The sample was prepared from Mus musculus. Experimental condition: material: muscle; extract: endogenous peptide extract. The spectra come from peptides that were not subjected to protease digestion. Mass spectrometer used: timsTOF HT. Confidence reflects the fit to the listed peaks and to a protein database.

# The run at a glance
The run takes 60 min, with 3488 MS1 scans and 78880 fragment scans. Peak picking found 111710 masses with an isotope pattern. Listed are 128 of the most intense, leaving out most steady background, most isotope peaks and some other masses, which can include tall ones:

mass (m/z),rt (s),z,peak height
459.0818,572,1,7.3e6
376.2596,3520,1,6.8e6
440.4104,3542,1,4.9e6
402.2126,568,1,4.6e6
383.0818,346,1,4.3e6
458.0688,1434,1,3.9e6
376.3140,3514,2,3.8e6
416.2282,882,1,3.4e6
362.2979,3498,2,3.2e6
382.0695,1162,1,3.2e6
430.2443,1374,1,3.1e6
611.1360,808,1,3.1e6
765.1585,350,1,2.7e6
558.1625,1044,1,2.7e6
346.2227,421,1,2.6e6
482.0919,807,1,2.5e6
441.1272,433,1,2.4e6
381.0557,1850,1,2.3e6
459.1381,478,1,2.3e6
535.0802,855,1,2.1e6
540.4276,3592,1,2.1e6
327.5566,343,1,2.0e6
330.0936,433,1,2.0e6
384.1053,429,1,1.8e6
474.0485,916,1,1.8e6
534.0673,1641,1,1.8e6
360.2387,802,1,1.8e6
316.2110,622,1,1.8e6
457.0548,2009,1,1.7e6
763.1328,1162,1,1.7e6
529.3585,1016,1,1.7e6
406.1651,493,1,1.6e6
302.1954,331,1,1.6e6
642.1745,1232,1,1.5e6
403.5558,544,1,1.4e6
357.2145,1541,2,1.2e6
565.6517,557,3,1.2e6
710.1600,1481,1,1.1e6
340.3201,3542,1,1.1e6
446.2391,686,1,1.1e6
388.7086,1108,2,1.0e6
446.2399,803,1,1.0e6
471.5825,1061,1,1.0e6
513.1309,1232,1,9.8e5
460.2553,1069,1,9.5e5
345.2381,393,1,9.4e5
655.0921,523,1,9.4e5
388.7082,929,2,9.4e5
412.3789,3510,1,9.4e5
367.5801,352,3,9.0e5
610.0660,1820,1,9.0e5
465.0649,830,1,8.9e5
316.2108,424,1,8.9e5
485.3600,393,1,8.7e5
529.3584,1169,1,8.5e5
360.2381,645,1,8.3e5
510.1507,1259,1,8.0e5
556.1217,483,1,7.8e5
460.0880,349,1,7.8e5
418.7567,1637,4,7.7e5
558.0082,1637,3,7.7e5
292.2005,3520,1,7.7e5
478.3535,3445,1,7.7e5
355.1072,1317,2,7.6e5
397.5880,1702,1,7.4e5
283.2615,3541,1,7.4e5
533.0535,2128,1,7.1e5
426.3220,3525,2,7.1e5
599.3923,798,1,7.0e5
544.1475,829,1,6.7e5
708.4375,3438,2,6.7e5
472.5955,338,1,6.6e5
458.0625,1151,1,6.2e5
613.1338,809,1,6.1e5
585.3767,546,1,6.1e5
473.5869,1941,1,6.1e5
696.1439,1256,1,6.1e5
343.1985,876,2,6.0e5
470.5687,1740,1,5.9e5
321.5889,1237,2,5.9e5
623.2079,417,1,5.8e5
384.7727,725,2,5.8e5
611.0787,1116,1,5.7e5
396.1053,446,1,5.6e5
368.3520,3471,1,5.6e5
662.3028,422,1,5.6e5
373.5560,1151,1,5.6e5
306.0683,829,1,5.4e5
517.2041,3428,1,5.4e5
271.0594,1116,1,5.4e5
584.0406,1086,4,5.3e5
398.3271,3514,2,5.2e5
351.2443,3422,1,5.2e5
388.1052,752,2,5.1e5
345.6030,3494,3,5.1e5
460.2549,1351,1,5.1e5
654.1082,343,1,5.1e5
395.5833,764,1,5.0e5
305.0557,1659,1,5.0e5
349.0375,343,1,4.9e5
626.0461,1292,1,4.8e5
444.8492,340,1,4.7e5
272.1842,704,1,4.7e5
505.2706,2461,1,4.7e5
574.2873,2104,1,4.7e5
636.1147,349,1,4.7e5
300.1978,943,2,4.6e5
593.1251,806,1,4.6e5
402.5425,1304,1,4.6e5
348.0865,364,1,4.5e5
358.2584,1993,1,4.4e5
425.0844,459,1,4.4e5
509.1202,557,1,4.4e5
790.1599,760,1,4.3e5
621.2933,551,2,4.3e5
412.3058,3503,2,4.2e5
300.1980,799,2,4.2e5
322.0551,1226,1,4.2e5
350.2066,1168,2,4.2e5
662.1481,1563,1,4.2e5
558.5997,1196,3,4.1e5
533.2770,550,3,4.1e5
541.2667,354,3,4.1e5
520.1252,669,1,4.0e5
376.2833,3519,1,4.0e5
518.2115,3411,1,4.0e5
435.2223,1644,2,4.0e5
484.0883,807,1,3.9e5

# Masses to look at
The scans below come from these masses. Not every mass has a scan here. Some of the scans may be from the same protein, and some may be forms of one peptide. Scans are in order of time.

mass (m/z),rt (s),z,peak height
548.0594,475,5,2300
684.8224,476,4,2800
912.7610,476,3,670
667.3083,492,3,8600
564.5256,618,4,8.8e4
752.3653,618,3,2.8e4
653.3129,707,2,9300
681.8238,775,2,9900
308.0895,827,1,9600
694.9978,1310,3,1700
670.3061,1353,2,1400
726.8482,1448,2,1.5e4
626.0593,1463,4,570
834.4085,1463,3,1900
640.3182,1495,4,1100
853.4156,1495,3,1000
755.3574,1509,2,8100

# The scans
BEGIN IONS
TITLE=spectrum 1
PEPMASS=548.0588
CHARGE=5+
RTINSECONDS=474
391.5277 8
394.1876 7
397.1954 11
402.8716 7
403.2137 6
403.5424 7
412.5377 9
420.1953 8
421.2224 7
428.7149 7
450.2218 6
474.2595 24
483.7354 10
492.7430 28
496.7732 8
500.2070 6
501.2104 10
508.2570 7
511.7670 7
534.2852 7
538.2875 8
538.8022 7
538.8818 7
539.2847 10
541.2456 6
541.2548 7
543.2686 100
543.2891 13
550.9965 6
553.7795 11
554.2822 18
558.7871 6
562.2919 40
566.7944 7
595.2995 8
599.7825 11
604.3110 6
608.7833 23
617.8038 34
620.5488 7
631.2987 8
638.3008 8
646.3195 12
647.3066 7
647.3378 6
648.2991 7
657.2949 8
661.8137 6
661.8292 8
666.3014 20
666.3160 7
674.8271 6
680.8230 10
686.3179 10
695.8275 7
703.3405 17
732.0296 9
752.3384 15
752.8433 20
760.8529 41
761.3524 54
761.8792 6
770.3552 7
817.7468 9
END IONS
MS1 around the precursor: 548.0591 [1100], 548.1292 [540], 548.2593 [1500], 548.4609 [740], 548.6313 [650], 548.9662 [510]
Proposed peptides:
1) MQSQRRVYGQGGGDMTQTRVSQEH (90%)
Identified fragments:
428.7149  y7^2
450.2218  b12^3
483.7354  y8-H2O^2
492.7430  y8^2
500.2070  y4
543.2686  y9^2
553.7795  b9^2
599.7825  y10-H2O^2
608.7833  y10^2
617.8038  b10^2
631.2987  b5
646.3195  b11^2
657.2949  y11-H2O^2
666.3014  y11^2
666.3160  b12-NH3^2
674.8271  b12^2
703.3405  b13^2
752.3384  b14-NH3^2
752.8433  b14-NH3^2 M+1
760.8529  b14^2
761.3524  b14^2 M+1

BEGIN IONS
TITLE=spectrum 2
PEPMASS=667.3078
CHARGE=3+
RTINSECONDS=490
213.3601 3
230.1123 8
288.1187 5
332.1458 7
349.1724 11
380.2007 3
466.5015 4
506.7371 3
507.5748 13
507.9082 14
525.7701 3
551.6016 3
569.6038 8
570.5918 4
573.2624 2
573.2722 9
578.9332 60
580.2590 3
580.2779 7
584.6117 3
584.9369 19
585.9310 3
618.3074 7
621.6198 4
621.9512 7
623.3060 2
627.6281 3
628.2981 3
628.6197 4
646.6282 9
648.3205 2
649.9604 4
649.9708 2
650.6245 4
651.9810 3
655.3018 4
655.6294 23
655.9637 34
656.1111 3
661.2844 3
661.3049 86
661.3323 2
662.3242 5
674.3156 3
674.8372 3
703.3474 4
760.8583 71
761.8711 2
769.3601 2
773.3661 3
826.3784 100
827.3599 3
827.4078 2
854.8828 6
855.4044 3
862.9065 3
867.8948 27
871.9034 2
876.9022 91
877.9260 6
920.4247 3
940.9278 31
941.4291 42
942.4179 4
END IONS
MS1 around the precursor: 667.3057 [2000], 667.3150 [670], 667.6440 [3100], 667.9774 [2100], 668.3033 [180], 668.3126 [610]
Relative to scan 1, the neutral mass is about 736.36 Da lighter. Shared peaks include scan 1's b12^2, b13^2 and b14^2.
Proposed peptides:
1) MQSQRRVYGQGGGDMTQT (90%)
Identified fragments:
230.1123  y2-H2O
332.1458  y3-NH3
349.1724  y3
661.3049  parent-H2O^3
674.8372  b12^2
703.3474  b13^2
760.8583  b14^2
826.3784  b15^2
827.4078  y15^2
867.8948  b16-H2O^2
876.9022  b16^2
940.9278  b17^2
941.4291  b17^2 M+1

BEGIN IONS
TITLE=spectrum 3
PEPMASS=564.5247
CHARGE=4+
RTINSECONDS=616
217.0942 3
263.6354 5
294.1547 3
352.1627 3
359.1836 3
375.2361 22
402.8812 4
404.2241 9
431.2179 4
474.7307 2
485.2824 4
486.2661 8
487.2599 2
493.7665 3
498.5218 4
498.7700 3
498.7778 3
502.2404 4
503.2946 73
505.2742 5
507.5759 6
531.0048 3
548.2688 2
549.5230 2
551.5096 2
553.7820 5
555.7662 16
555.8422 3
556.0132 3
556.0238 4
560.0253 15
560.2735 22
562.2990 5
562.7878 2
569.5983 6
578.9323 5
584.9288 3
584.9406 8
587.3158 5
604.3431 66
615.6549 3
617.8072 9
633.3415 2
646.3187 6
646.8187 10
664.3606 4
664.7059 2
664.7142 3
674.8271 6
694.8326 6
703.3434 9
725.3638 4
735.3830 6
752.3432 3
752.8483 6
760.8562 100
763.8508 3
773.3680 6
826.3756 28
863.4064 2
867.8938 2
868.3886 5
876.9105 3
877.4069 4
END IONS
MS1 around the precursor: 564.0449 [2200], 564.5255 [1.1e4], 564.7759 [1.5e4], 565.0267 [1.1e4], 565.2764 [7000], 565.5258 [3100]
Compared with scan 2, this peptide measures about 255.17 Da heavier. Shared peaks include that scan's b12^2, b13^2, b14^2, b15^2 and b16^2. Shifted by that mass: that scan's y3 to 604.3431 (y5 here).
Proposed peptides:
1) MQSQRRVYGQGGGDMTQTRV (90%)
Identified fragments:
375.2361  y3
431.2179  b11^3
485.2824  y4-H2O
486.2661  y4-NH3
487.2599  int(TQTR)
502.2404  y10-H2O^2
503.2946  y4
507.5759  b14^3
553.7820  b9^2
560.0253  parent-H2O^4
560.2735  parent-NH3^4
584.9406  b16^3
587.3158  y5-NH3
604.3431  y5
617.8072  b10^2
646.3187  b11^2
646.8187  b11^2 M+1
674.8271  b12^2
694.8326  b13-NH3^2
703.3434  b13^2
735.3830  y6
752.3432  b14-NH3^2
760.8562  b14^2
826.3756  b15^2
867.8938  b16-H2O^2
868.3886  b16-NH3^2
876.9105  b16^2
877.4069  b16^2 M+1

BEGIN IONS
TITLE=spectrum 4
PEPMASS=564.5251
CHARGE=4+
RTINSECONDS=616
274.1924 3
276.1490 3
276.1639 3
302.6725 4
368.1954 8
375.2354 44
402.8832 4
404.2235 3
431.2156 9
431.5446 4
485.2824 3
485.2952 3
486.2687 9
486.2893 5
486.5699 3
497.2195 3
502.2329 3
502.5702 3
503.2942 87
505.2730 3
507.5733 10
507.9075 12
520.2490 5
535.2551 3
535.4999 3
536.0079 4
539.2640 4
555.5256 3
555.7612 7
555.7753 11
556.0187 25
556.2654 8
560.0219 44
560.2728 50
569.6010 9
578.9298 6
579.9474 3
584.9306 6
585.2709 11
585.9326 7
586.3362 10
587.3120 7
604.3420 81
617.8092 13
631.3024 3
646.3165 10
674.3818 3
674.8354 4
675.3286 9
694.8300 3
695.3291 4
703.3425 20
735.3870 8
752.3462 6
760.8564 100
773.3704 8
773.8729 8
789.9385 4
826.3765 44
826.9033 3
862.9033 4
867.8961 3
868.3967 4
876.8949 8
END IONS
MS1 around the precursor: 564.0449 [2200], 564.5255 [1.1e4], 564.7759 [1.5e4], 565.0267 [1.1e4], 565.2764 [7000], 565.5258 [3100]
The same precursor as scan 3 and at about the same time. Recurring here: that scan's b14^3, b15^2, b16^2, b16^3, y3, y4, y5 and y6.
Proposed peptides:
1) MQSQRRVYGQGGGDMTQTRV (99%)
Identified fragments:
302.6725  y5^2
368.1954  y6^2
375.2354  y3
431.2156  b11^3
485.2824  y4-H2O
486.2687  y4-NH3
502.2329  y10-H2O^2
503.2942  y4
507.5733  b14^3
507.9075  b14^3 M+1
560.0219  parent-H2O^4
560.2728  parent-NH3^4
584.9306  b16^3
586.3362  y5-H2O
587.3120  y5-NH3
604.3420  y5
617.8092  b10^2
631.3024  b5
646.3165  b11^2
674.8354  b12^2
694.8300  b13-NH3^2
695.3291  b13-NH3^2 M+1
703.3425  b13^2
735.3870  y6
752.3462  b14-NH3^2
760.8564  b14^2
826.3765  b15^2
867.8961  b16-H2O^2
868.3967  b16-H2O^2 M+1
876.8949  b16^2

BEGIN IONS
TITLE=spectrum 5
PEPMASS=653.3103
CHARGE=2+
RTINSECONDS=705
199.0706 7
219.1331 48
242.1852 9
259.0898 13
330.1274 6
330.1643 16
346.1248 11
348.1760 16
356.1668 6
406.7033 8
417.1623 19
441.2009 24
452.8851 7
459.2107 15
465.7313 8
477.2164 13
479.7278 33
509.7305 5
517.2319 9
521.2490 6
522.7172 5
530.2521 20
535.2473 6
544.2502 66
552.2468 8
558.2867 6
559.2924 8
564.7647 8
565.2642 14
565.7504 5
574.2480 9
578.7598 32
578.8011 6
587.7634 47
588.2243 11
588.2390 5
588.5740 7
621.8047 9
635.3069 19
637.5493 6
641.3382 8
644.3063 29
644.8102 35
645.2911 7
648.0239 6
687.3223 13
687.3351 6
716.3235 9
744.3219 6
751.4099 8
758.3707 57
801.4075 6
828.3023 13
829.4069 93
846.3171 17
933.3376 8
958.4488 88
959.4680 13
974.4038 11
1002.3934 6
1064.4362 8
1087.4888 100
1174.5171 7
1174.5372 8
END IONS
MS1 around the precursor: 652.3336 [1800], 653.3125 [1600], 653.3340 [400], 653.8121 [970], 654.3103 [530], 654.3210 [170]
Proposed peptides:
1) IKGGSDEAAEESL (99%)
Identified fragments:
219.1331  y2
242.1852  b2
259.0898  int(EE)
330.1274  int(AEE)
330.1643  y3-H2O
346.1248  int(EES)
348.1760  y3
417.1623  int(AEES)
459.2107  y4-H2O
477.2164  y4
479.7278  b10^2
530.2521  y5-H2O
535.2473  b11-H2O^2
544.2502  b11^2
558.2867  b6
578.7598  b12-H2O^2
587.7634  b12^2
644.3063  parent-H2O^2
644.8102  parent-H2O^2 M+1
687.3351  b7
758.3707  b8
801.4075  a9
829.4069  b9
958.4488  b10
1064.4362  y11
1087.4888  b11
1174.5171  b12

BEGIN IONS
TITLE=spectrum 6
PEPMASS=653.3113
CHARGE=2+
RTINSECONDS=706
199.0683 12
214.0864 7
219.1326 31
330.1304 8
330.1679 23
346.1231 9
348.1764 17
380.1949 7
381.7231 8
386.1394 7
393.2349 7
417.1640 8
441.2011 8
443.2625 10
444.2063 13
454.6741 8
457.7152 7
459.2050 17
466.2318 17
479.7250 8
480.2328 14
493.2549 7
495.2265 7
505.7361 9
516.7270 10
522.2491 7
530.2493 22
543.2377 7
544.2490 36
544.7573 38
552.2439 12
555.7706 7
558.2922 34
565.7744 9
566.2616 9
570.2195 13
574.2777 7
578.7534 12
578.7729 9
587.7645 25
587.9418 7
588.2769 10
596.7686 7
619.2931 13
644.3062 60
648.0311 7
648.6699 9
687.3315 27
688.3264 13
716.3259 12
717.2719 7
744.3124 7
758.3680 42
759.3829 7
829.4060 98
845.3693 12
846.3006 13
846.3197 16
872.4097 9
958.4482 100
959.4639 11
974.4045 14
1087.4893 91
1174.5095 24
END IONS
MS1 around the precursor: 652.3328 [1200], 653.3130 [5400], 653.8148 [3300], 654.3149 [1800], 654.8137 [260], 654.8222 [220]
Same precursor as scan 5 and at about the same time. Recurring here: that scan's b9, b10, b10^2, b11, b11^2, b12^2, y2 and y3.
Proposed peptides:
1) IKGGSDEAAEESL (99%)
Identified fragments:
219.1326  y2
330.1304  int(AEE)
330.1679  y3-H2O
346.1231  int(EES)
348.1764  y3
417.1640  int(AEES)
443.2625  b5
459.2050  y4-H2O
479.7250  b10^2
530.2493  y5-H2O
544.2490  b11^2
558.2922  b6
578.7534  b12-H2O^2
587.7645  b12^2
596.7686  y12^2
619.2931  y6
644.3062  parent-H2O^2
687.3315  b7
758.3680  b8
829.4060  b9
958.4482  b10
1087.4893  b11

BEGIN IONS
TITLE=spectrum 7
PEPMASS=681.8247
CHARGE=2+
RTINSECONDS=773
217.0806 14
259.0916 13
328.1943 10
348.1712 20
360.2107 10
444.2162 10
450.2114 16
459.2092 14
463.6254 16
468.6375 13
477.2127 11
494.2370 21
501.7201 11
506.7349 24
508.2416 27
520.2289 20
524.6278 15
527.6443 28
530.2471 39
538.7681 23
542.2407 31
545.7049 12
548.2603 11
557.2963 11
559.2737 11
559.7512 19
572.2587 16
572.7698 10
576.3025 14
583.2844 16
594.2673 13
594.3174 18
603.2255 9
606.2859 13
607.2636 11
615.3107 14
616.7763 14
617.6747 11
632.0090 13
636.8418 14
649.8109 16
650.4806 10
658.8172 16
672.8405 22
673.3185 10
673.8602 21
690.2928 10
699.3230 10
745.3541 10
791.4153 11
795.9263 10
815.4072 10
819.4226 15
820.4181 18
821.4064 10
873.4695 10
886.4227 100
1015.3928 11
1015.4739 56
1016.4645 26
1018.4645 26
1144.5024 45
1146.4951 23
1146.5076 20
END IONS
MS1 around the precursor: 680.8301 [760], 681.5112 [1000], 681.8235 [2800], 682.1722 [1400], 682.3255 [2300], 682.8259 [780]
Compared with scan 6, the neutral mass is about 57.03 Da heavier. The peaks in common include that scan's y3. Moved by the same mass, divided by the ion's charge: that scan's b6 to 615.3107 (b7 here), b9 to 886.4227 (b10 here), b10 to 1015.4739 (b11 here), b10^2 to 508.2416 (b11^2 here), b11 to 1144.5024 (b12 here).
Proposed peptides:
1) GIKGGSDEAAEESL (90%)
Identified fragments:
348.1712  y3
459.2092  y4-H2O
477.2127  y4
508.2416  b11^2
530.2471  y5-H2O
548.2603  y5
572.7698  b12^2
607.2636  b13-H2O^2
615.3107  b7
673.3185  parent-NH3^2
886.4227  b10
1015.4739  b11
1144.5024  b12

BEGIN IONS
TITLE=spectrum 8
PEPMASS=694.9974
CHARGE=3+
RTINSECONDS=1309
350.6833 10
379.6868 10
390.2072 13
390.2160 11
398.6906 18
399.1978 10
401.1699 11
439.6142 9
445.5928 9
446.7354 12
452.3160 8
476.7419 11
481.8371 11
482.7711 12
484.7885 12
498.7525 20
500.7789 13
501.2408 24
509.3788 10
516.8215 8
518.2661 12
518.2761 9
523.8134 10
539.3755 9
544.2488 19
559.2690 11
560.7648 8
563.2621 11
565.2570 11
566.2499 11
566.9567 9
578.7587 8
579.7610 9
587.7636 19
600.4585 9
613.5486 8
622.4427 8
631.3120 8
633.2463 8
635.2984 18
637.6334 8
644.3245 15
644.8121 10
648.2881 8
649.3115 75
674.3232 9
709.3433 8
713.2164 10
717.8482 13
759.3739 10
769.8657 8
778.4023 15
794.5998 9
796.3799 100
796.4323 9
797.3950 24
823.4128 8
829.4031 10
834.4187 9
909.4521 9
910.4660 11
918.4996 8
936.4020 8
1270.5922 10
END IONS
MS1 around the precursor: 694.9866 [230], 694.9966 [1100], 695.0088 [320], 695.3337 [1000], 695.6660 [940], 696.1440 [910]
Relative to scan 6, this peptide measures about 777.36 Da heavier. Shared peaks include scan 6's b9, b11^2 and b12^2.
Proposed peptides:
1) IKGGSDEAAEESLFMQSQR (99%)
Identified fragments:
379.6868  b8^2
390.2072  y3
398.6906  y6^2
498.7525  y8^2
501.2408  y4-NH3
518.2661  y4
544.2488  b11^2
563.2621  y9^2
578.7587  b12-H2O^2
587.7636  b12^2
635.2984  b13-H2O^2
649.3115  y5
717.8482  b14^2
796.3799  y6
829.4031  b9
909.4521  y7
1270.5922  b13-NH3

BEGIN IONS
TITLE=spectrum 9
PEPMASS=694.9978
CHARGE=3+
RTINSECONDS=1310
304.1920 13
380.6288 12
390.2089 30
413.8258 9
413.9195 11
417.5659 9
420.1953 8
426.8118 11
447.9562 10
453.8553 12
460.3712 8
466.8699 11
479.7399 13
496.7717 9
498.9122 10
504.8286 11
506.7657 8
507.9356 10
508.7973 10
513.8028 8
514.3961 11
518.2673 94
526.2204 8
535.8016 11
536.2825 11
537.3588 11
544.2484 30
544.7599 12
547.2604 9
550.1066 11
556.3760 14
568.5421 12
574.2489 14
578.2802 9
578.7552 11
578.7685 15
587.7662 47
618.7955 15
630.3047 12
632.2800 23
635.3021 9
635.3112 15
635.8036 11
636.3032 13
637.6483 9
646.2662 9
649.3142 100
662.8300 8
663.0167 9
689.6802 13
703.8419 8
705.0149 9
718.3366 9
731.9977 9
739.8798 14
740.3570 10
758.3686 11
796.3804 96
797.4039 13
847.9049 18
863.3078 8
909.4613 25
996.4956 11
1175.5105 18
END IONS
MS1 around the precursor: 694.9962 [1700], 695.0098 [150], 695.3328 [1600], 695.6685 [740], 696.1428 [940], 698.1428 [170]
Same precursor as scan 8 and at about the same time. Recurring here: scan 8's b11^2, b12^2, y3, y4, y5, y6 and y7.
Proposed peptides:
1) IKGGSDEAAEESLFMQSQR (90%)
Identified fragments:
390.2089  y3
518.2673  y4
544.2484  b11^2
578.7552  b12-H2O^2
587.7662  b12^2
632.2800  y5-NH3
635.3021  b13-H2O^2
635.8036  b13-H2O^2 M+1
636.3032  b13-H2O^2 M+2
649.3142  y5
740.3570  b8-H2O
758.3686  b8
796.3804  y6
909.4613  y7
996.4956  y8

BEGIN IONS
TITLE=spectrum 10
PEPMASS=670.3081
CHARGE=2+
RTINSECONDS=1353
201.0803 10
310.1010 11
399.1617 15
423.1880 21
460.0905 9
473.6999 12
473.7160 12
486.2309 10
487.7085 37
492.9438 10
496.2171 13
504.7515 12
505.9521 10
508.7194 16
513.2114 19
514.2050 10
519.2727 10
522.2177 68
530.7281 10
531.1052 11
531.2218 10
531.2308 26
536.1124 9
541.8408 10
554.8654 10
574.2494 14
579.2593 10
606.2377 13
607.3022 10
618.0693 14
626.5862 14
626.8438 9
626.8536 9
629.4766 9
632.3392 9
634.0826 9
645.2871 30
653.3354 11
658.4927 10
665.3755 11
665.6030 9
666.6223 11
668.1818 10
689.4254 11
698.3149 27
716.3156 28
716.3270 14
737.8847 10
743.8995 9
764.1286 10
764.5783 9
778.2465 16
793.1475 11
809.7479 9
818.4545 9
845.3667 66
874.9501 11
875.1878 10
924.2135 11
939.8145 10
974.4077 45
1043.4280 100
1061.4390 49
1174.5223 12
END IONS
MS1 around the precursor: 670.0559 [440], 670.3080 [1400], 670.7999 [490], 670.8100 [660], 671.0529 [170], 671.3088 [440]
Proposed peptides:
1) KGGSDEAAEESLF (95%)
Identified fragments:
423.1880  b9^2
487.7085  b10^2
522.2177  b11-H2O^2
531.2218  b11^2
574.2494  b6
579.2593  b12-NH3^2
645.2871  b7
698.3149  b8-H2O
716.3156  b8
845.3667  b9
974.4077  b10
1043.4280  b11-H2O
1061.4390  b11
1174.5223  b12

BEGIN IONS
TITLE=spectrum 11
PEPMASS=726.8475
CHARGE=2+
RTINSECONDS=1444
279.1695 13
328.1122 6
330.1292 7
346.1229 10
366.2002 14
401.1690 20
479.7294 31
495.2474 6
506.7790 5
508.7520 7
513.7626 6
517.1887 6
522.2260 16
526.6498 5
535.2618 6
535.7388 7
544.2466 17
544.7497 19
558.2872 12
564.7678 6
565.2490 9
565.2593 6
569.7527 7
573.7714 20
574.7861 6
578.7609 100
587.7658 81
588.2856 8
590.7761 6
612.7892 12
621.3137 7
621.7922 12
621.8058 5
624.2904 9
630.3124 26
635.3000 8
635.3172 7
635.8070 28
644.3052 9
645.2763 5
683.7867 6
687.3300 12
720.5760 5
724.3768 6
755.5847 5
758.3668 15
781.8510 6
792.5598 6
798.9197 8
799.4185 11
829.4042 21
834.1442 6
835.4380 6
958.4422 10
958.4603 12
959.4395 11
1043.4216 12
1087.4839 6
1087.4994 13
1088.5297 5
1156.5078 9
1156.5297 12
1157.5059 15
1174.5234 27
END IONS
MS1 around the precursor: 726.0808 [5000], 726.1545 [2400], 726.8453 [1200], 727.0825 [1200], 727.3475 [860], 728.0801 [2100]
Compared with scan 10, this peptide measures about 113.08 Da heavier. Shifted by that mass, divided by the ion's charge: scan 10's b6 to 687.3300 (b7 here), b7 to 758.3668 (b8 here), b8 to 829.4042 (b9 here), b9 to 958.4422 (b10 here), b9^2 to 479.7294 (b10^2 here).
Proposed peptides:
1) IKGGSDEAAEESLF (99%)
Identified fragments:
279.1695  y2
328.1122  int(EES-H2O)
330.1292  int(AEE)
346.1229  int(EES)
366.2002  y3
401.1690  int(EAAE)
479.7294  b10^2
495.2474  y4
535.7388  b11-NH3^2
544.2466  b11^2
544.7497  b11^2 M+1
558.2872  b6
578.7609  b12-H2O^2
587.7658  b12^2
624.2904  y5
635.3000  b13-H2O^2
644.3052  b13^2
687.3300  b7
758.3668  b8
829.4042  b9
958.4422  b10
959.4395  b10 M+1
1087.4839  b11
1156.5078  b12-H2O
1157.5059  b12-NH3
1174.5234  b12

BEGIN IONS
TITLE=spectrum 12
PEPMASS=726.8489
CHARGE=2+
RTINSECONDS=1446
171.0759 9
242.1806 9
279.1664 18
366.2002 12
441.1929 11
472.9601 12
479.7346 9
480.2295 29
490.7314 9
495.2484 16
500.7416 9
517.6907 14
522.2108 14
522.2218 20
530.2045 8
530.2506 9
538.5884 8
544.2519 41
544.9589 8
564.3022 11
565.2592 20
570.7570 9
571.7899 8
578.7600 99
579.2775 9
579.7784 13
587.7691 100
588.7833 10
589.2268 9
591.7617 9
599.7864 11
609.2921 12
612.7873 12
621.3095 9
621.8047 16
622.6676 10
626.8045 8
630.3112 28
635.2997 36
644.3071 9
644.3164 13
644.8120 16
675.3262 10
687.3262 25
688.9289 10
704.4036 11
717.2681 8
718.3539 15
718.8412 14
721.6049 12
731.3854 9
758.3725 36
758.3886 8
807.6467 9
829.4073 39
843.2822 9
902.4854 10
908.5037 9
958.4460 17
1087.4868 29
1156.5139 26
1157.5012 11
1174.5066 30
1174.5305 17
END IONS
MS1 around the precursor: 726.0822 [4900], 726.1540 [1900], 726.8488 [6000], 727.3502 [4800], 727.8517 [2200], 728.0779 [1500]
Same precursor as scan 11 and at about the same time. Shared peaks include that scan's b11, b11^2, b12, b12^2, b13^2, y2, y3 and y4.
Proposed peptides:
1) IKGGSDEAAEESLF (99%)
Identified fragments:
279.1664  y2
366.2002  y3
479.7346  b10^2
495.2484  y4
544.2519  b11^2
578.7600  b12-H2O^2
587.7691  b12^2
635.2997  b13-H2O^2
644.3071  b13^2
687.3262  b7
758.3725  b8
829.4073  b9
958.4460  b10
1087.4868  b11
1156.5139  b12-H2O
1157.5012  b12-NH3
1174.5305  b12

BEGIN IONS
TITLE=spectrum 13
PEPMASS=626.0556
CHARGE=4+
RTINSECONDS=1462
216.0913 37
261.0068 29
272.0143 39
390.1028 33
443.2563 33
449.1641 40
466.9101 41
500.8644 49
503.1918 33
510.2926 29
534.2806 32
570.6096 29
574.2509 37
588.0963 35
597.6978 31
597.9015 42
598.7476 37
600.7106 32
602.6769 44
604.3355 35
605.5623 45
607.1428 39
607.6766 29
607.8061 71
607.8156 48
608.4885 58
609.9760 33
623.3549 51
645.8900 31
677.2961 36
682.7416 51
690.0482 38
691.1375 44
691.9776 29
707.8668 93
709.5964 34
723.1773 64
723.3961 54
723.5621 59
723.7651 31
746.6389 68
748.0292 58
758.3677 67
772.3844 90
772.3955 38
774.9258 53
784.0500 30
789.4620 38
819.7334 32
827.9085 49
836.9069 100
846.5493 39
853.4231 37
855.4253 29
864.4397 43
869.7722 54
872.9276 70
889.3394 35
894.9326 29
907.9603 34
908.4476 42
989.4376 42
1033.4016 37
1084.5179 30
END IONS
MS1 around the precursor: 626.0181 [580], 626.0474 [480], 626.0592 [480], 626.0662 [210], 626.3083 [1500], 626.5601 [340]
Compared with scan 8, this peptide measures about 418.22 Da heavier. Moved by the same mass, divided by the ion's charge: that scan's y6^2 to 607.8061 (y9^2 here), y8^2 to 707.8668 (y11^2 here), y9^2 to 772.3844 (y12^2 here).
Proposed peptides:
1) IKGGSDEAAEESLFMQSQRRVY (90%)
Identified fragments:
443.2563  b5
534.2806  y8^2
607.8061  y9^2
707.8668  y11^2
758.3677  b8
772.3844  y12^2
827.9085  y13-H2O^2
836.9069  y13^2
907.9603  y15^2

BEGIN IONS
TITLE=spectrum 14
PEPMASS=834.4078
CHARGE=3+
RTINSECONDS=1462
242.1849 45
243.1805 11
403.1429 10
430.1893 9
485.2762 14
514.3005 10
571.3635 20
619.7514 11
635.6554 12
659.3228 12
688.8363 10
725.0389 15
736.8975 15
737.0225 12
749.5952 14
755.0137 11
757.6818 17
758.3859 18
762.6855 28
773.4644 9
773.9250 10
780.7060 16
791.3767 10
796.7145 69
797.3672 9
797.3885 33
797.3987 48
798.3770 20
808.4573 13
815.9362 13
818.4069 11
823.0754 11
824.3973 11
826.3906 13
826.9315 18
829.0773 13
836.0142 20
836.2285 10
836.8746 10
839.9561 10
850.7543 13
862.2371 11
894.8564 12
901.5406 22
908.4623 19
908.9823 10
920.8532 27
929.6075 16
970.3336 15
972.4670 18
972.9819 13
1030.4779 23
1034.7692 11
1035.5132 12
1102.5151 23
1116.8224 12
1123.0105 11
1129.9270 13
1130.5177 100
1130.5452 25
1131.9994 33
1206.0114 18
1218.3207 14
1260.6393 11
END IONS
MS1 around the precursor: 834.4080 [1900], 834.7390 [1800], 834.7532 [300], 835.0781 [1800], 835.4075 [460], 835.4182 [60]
Proposed peptides:
1) IKGGSDEAAEESLFMQSQRRVY (60%)
2) something else (40%)
Identified fragments:
242.1849  b2
796.7145  y21^3
808.4573  y6
972.4670  y16^2
1102.5151  b20-NH3^2
1130.5177  y20^2

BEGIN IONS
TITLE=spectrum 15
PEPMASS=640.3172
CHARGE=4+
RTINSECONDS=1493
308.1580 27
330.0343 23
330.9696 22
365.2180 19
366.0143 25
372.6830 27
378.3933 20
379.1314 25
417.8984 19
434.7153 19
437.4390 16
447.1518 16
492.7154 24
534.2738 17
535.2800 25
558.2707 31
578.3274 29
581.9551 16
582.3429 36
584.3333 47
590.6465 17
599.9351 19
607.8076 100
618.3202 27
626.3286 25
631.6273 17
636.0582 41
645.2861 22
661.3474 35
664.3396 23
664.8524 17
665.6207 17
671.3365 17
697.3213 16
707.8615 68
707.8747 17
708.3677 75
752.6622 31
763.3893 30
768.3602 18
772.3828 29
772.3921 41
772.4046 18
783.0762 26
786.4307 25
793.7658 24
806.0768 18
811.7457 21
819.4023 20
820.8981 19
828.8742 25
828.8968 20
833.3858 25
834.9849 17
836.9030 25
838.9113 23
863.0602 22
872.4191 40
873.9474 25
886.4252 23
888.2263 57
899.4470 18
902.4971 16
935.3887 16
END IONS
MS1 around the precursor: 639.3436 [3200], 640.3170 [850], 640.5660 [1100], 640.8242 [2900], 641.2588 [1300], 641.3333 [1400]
Against scan 13, the neutral mass is about 57.05 Da heavier. The peaks in common include that scan's y8^2, y9^2, y11^2, y12^2 and y13^2.
Proposed peptides:
1) GIKGGSDEAAEESLFMQSQRRVY (90%)
Identified fragments:
308.1580  b7^2
372.6830  b8^2
434.7153  b10-H2O^2
534.2738  y8^2
558.2707  y13^3
581.9551  y14^3
607.8076  y9^2
636.0582  parent-NH3^4
664.3396  y10^2
707.8615  y11^2
708.3677  y11^2 M+1
763.3893  y12-H2O^2
772.3921  y12^2
836.9030  y13^2
872.4191  y14^2
886.4252  b10
899.4470  y15-NH3^2

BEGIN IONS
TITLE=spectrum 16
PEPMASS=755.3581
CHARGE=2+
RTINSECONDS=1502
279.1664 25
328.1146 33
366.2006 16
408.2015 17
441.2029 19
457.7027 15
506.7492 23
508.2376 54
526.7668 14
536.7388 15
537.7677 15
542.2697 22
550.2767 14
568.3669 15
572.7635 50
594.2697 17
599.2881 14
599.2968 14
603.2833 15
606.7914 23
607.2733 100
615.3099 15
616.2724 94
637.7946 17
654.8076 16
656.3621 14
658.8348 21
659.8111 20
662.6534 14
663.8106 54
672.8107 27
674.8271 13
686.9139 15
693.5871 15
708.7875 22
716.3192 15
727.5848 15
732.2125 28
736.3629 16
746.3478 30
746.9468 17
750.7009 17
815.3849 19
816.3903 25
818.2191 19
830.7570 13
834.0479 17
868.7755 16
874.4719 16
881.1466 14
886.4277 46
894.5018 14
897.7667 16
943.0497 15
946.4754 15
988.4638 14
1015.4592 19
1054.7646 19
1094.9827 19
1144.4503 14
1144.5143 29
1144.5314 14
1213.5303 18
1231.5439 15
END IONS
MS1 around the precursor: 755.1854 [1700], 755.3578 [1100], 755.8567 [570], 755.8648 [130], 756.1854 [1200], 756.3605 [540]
Relative to scan 12, this peptide measures about 57.02 Da heavier. The peaks in common include scan 12's y2 and y3. Moved by the same mass, divided by the ion's charge: that scan's b8 to 815.3849 (b9 here), b9 to 886.4277 (b10 here), b10 to 1015.4592 (b11 here), b10^2 to 508.2376 (b11^2 here), b11 to 1144.5143 (b12 here).
Proposed peptides:
1) GIKGGSDEAAEESLF (99%)
Identified fragments:
279.1664  y2
366.2006  y3
408.2015  b9^2
508.2376  b11^2
572.7635  b12^2
607.2733  b13-H2O^2
615.3099  b7
616.2724  b13^2
663.8106  b14-H2O^2
672.8107  b14^2
746.3478  parent-H2O^2
815.3849  b9
886.4277  b10
1015.4592  b11
1144.5143  b12
1213.5303  b13-H2O
1231.5439  b13

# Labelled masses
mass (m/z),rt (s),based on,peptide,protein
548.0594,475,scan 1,MQSQRRVYGQGGGDMTQTRVSQEH,Semg1
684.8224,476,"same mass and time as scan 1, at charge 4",MQSQRRVYGQGGGDMTQTRVSQEH,Semg1
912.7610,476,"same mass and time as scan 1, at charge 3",MQSQRRVYGQGGGDMTQTRVSQEH,Semg1
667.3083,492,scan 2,MQSQRRVYGQGGGDMTQT,Semg1
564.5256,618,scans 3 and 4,MQSQRRVYGQGGGDMTQTRV,Semg1
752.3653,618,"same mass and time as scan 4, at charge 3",MQSQRRVYGQGGGDMTQTRV,Semg1
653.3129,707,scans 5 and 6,IKGGSDEAAEESL,Semg1
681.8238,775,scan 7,GIKGGSDEAAEESL,Semg1
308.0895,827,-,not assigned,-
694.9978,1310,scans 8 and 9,IKGGSDEAAEESLFMQSQR,Semg1
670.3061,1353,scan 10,KGGSDEAAEESLF,Semg1
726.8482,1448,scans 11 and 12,IKGGSDEAAEESLF,Semg1
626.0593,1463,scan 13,IKGGSDEAAEESLFMQSQRRVY,Semg1
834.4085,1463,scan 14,IKGGSDEAAEESLFMQSQRRVY (uncertain),"Semg1, if the peptide is right"
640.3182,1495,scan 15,GIKGGSDEAAEESLFMQSQRRVY,Semg1
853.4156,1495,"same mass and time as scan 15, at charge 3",GIKGGSDEAAEESLFMQSQRRVY,Semg1
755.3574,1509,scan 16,GIKGGSDEAAEESLF,Semg1

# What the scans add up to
- Scans 1, 2, 3, 4, 5, 6, 7, 8, 9, 10, 11, 12, 13, 15 and 16: 11 peptides of Svs2 protein (Semg1, Q3B802). These scans cover residues 50-88 of its 409 residues. Scan 14 may belong here too.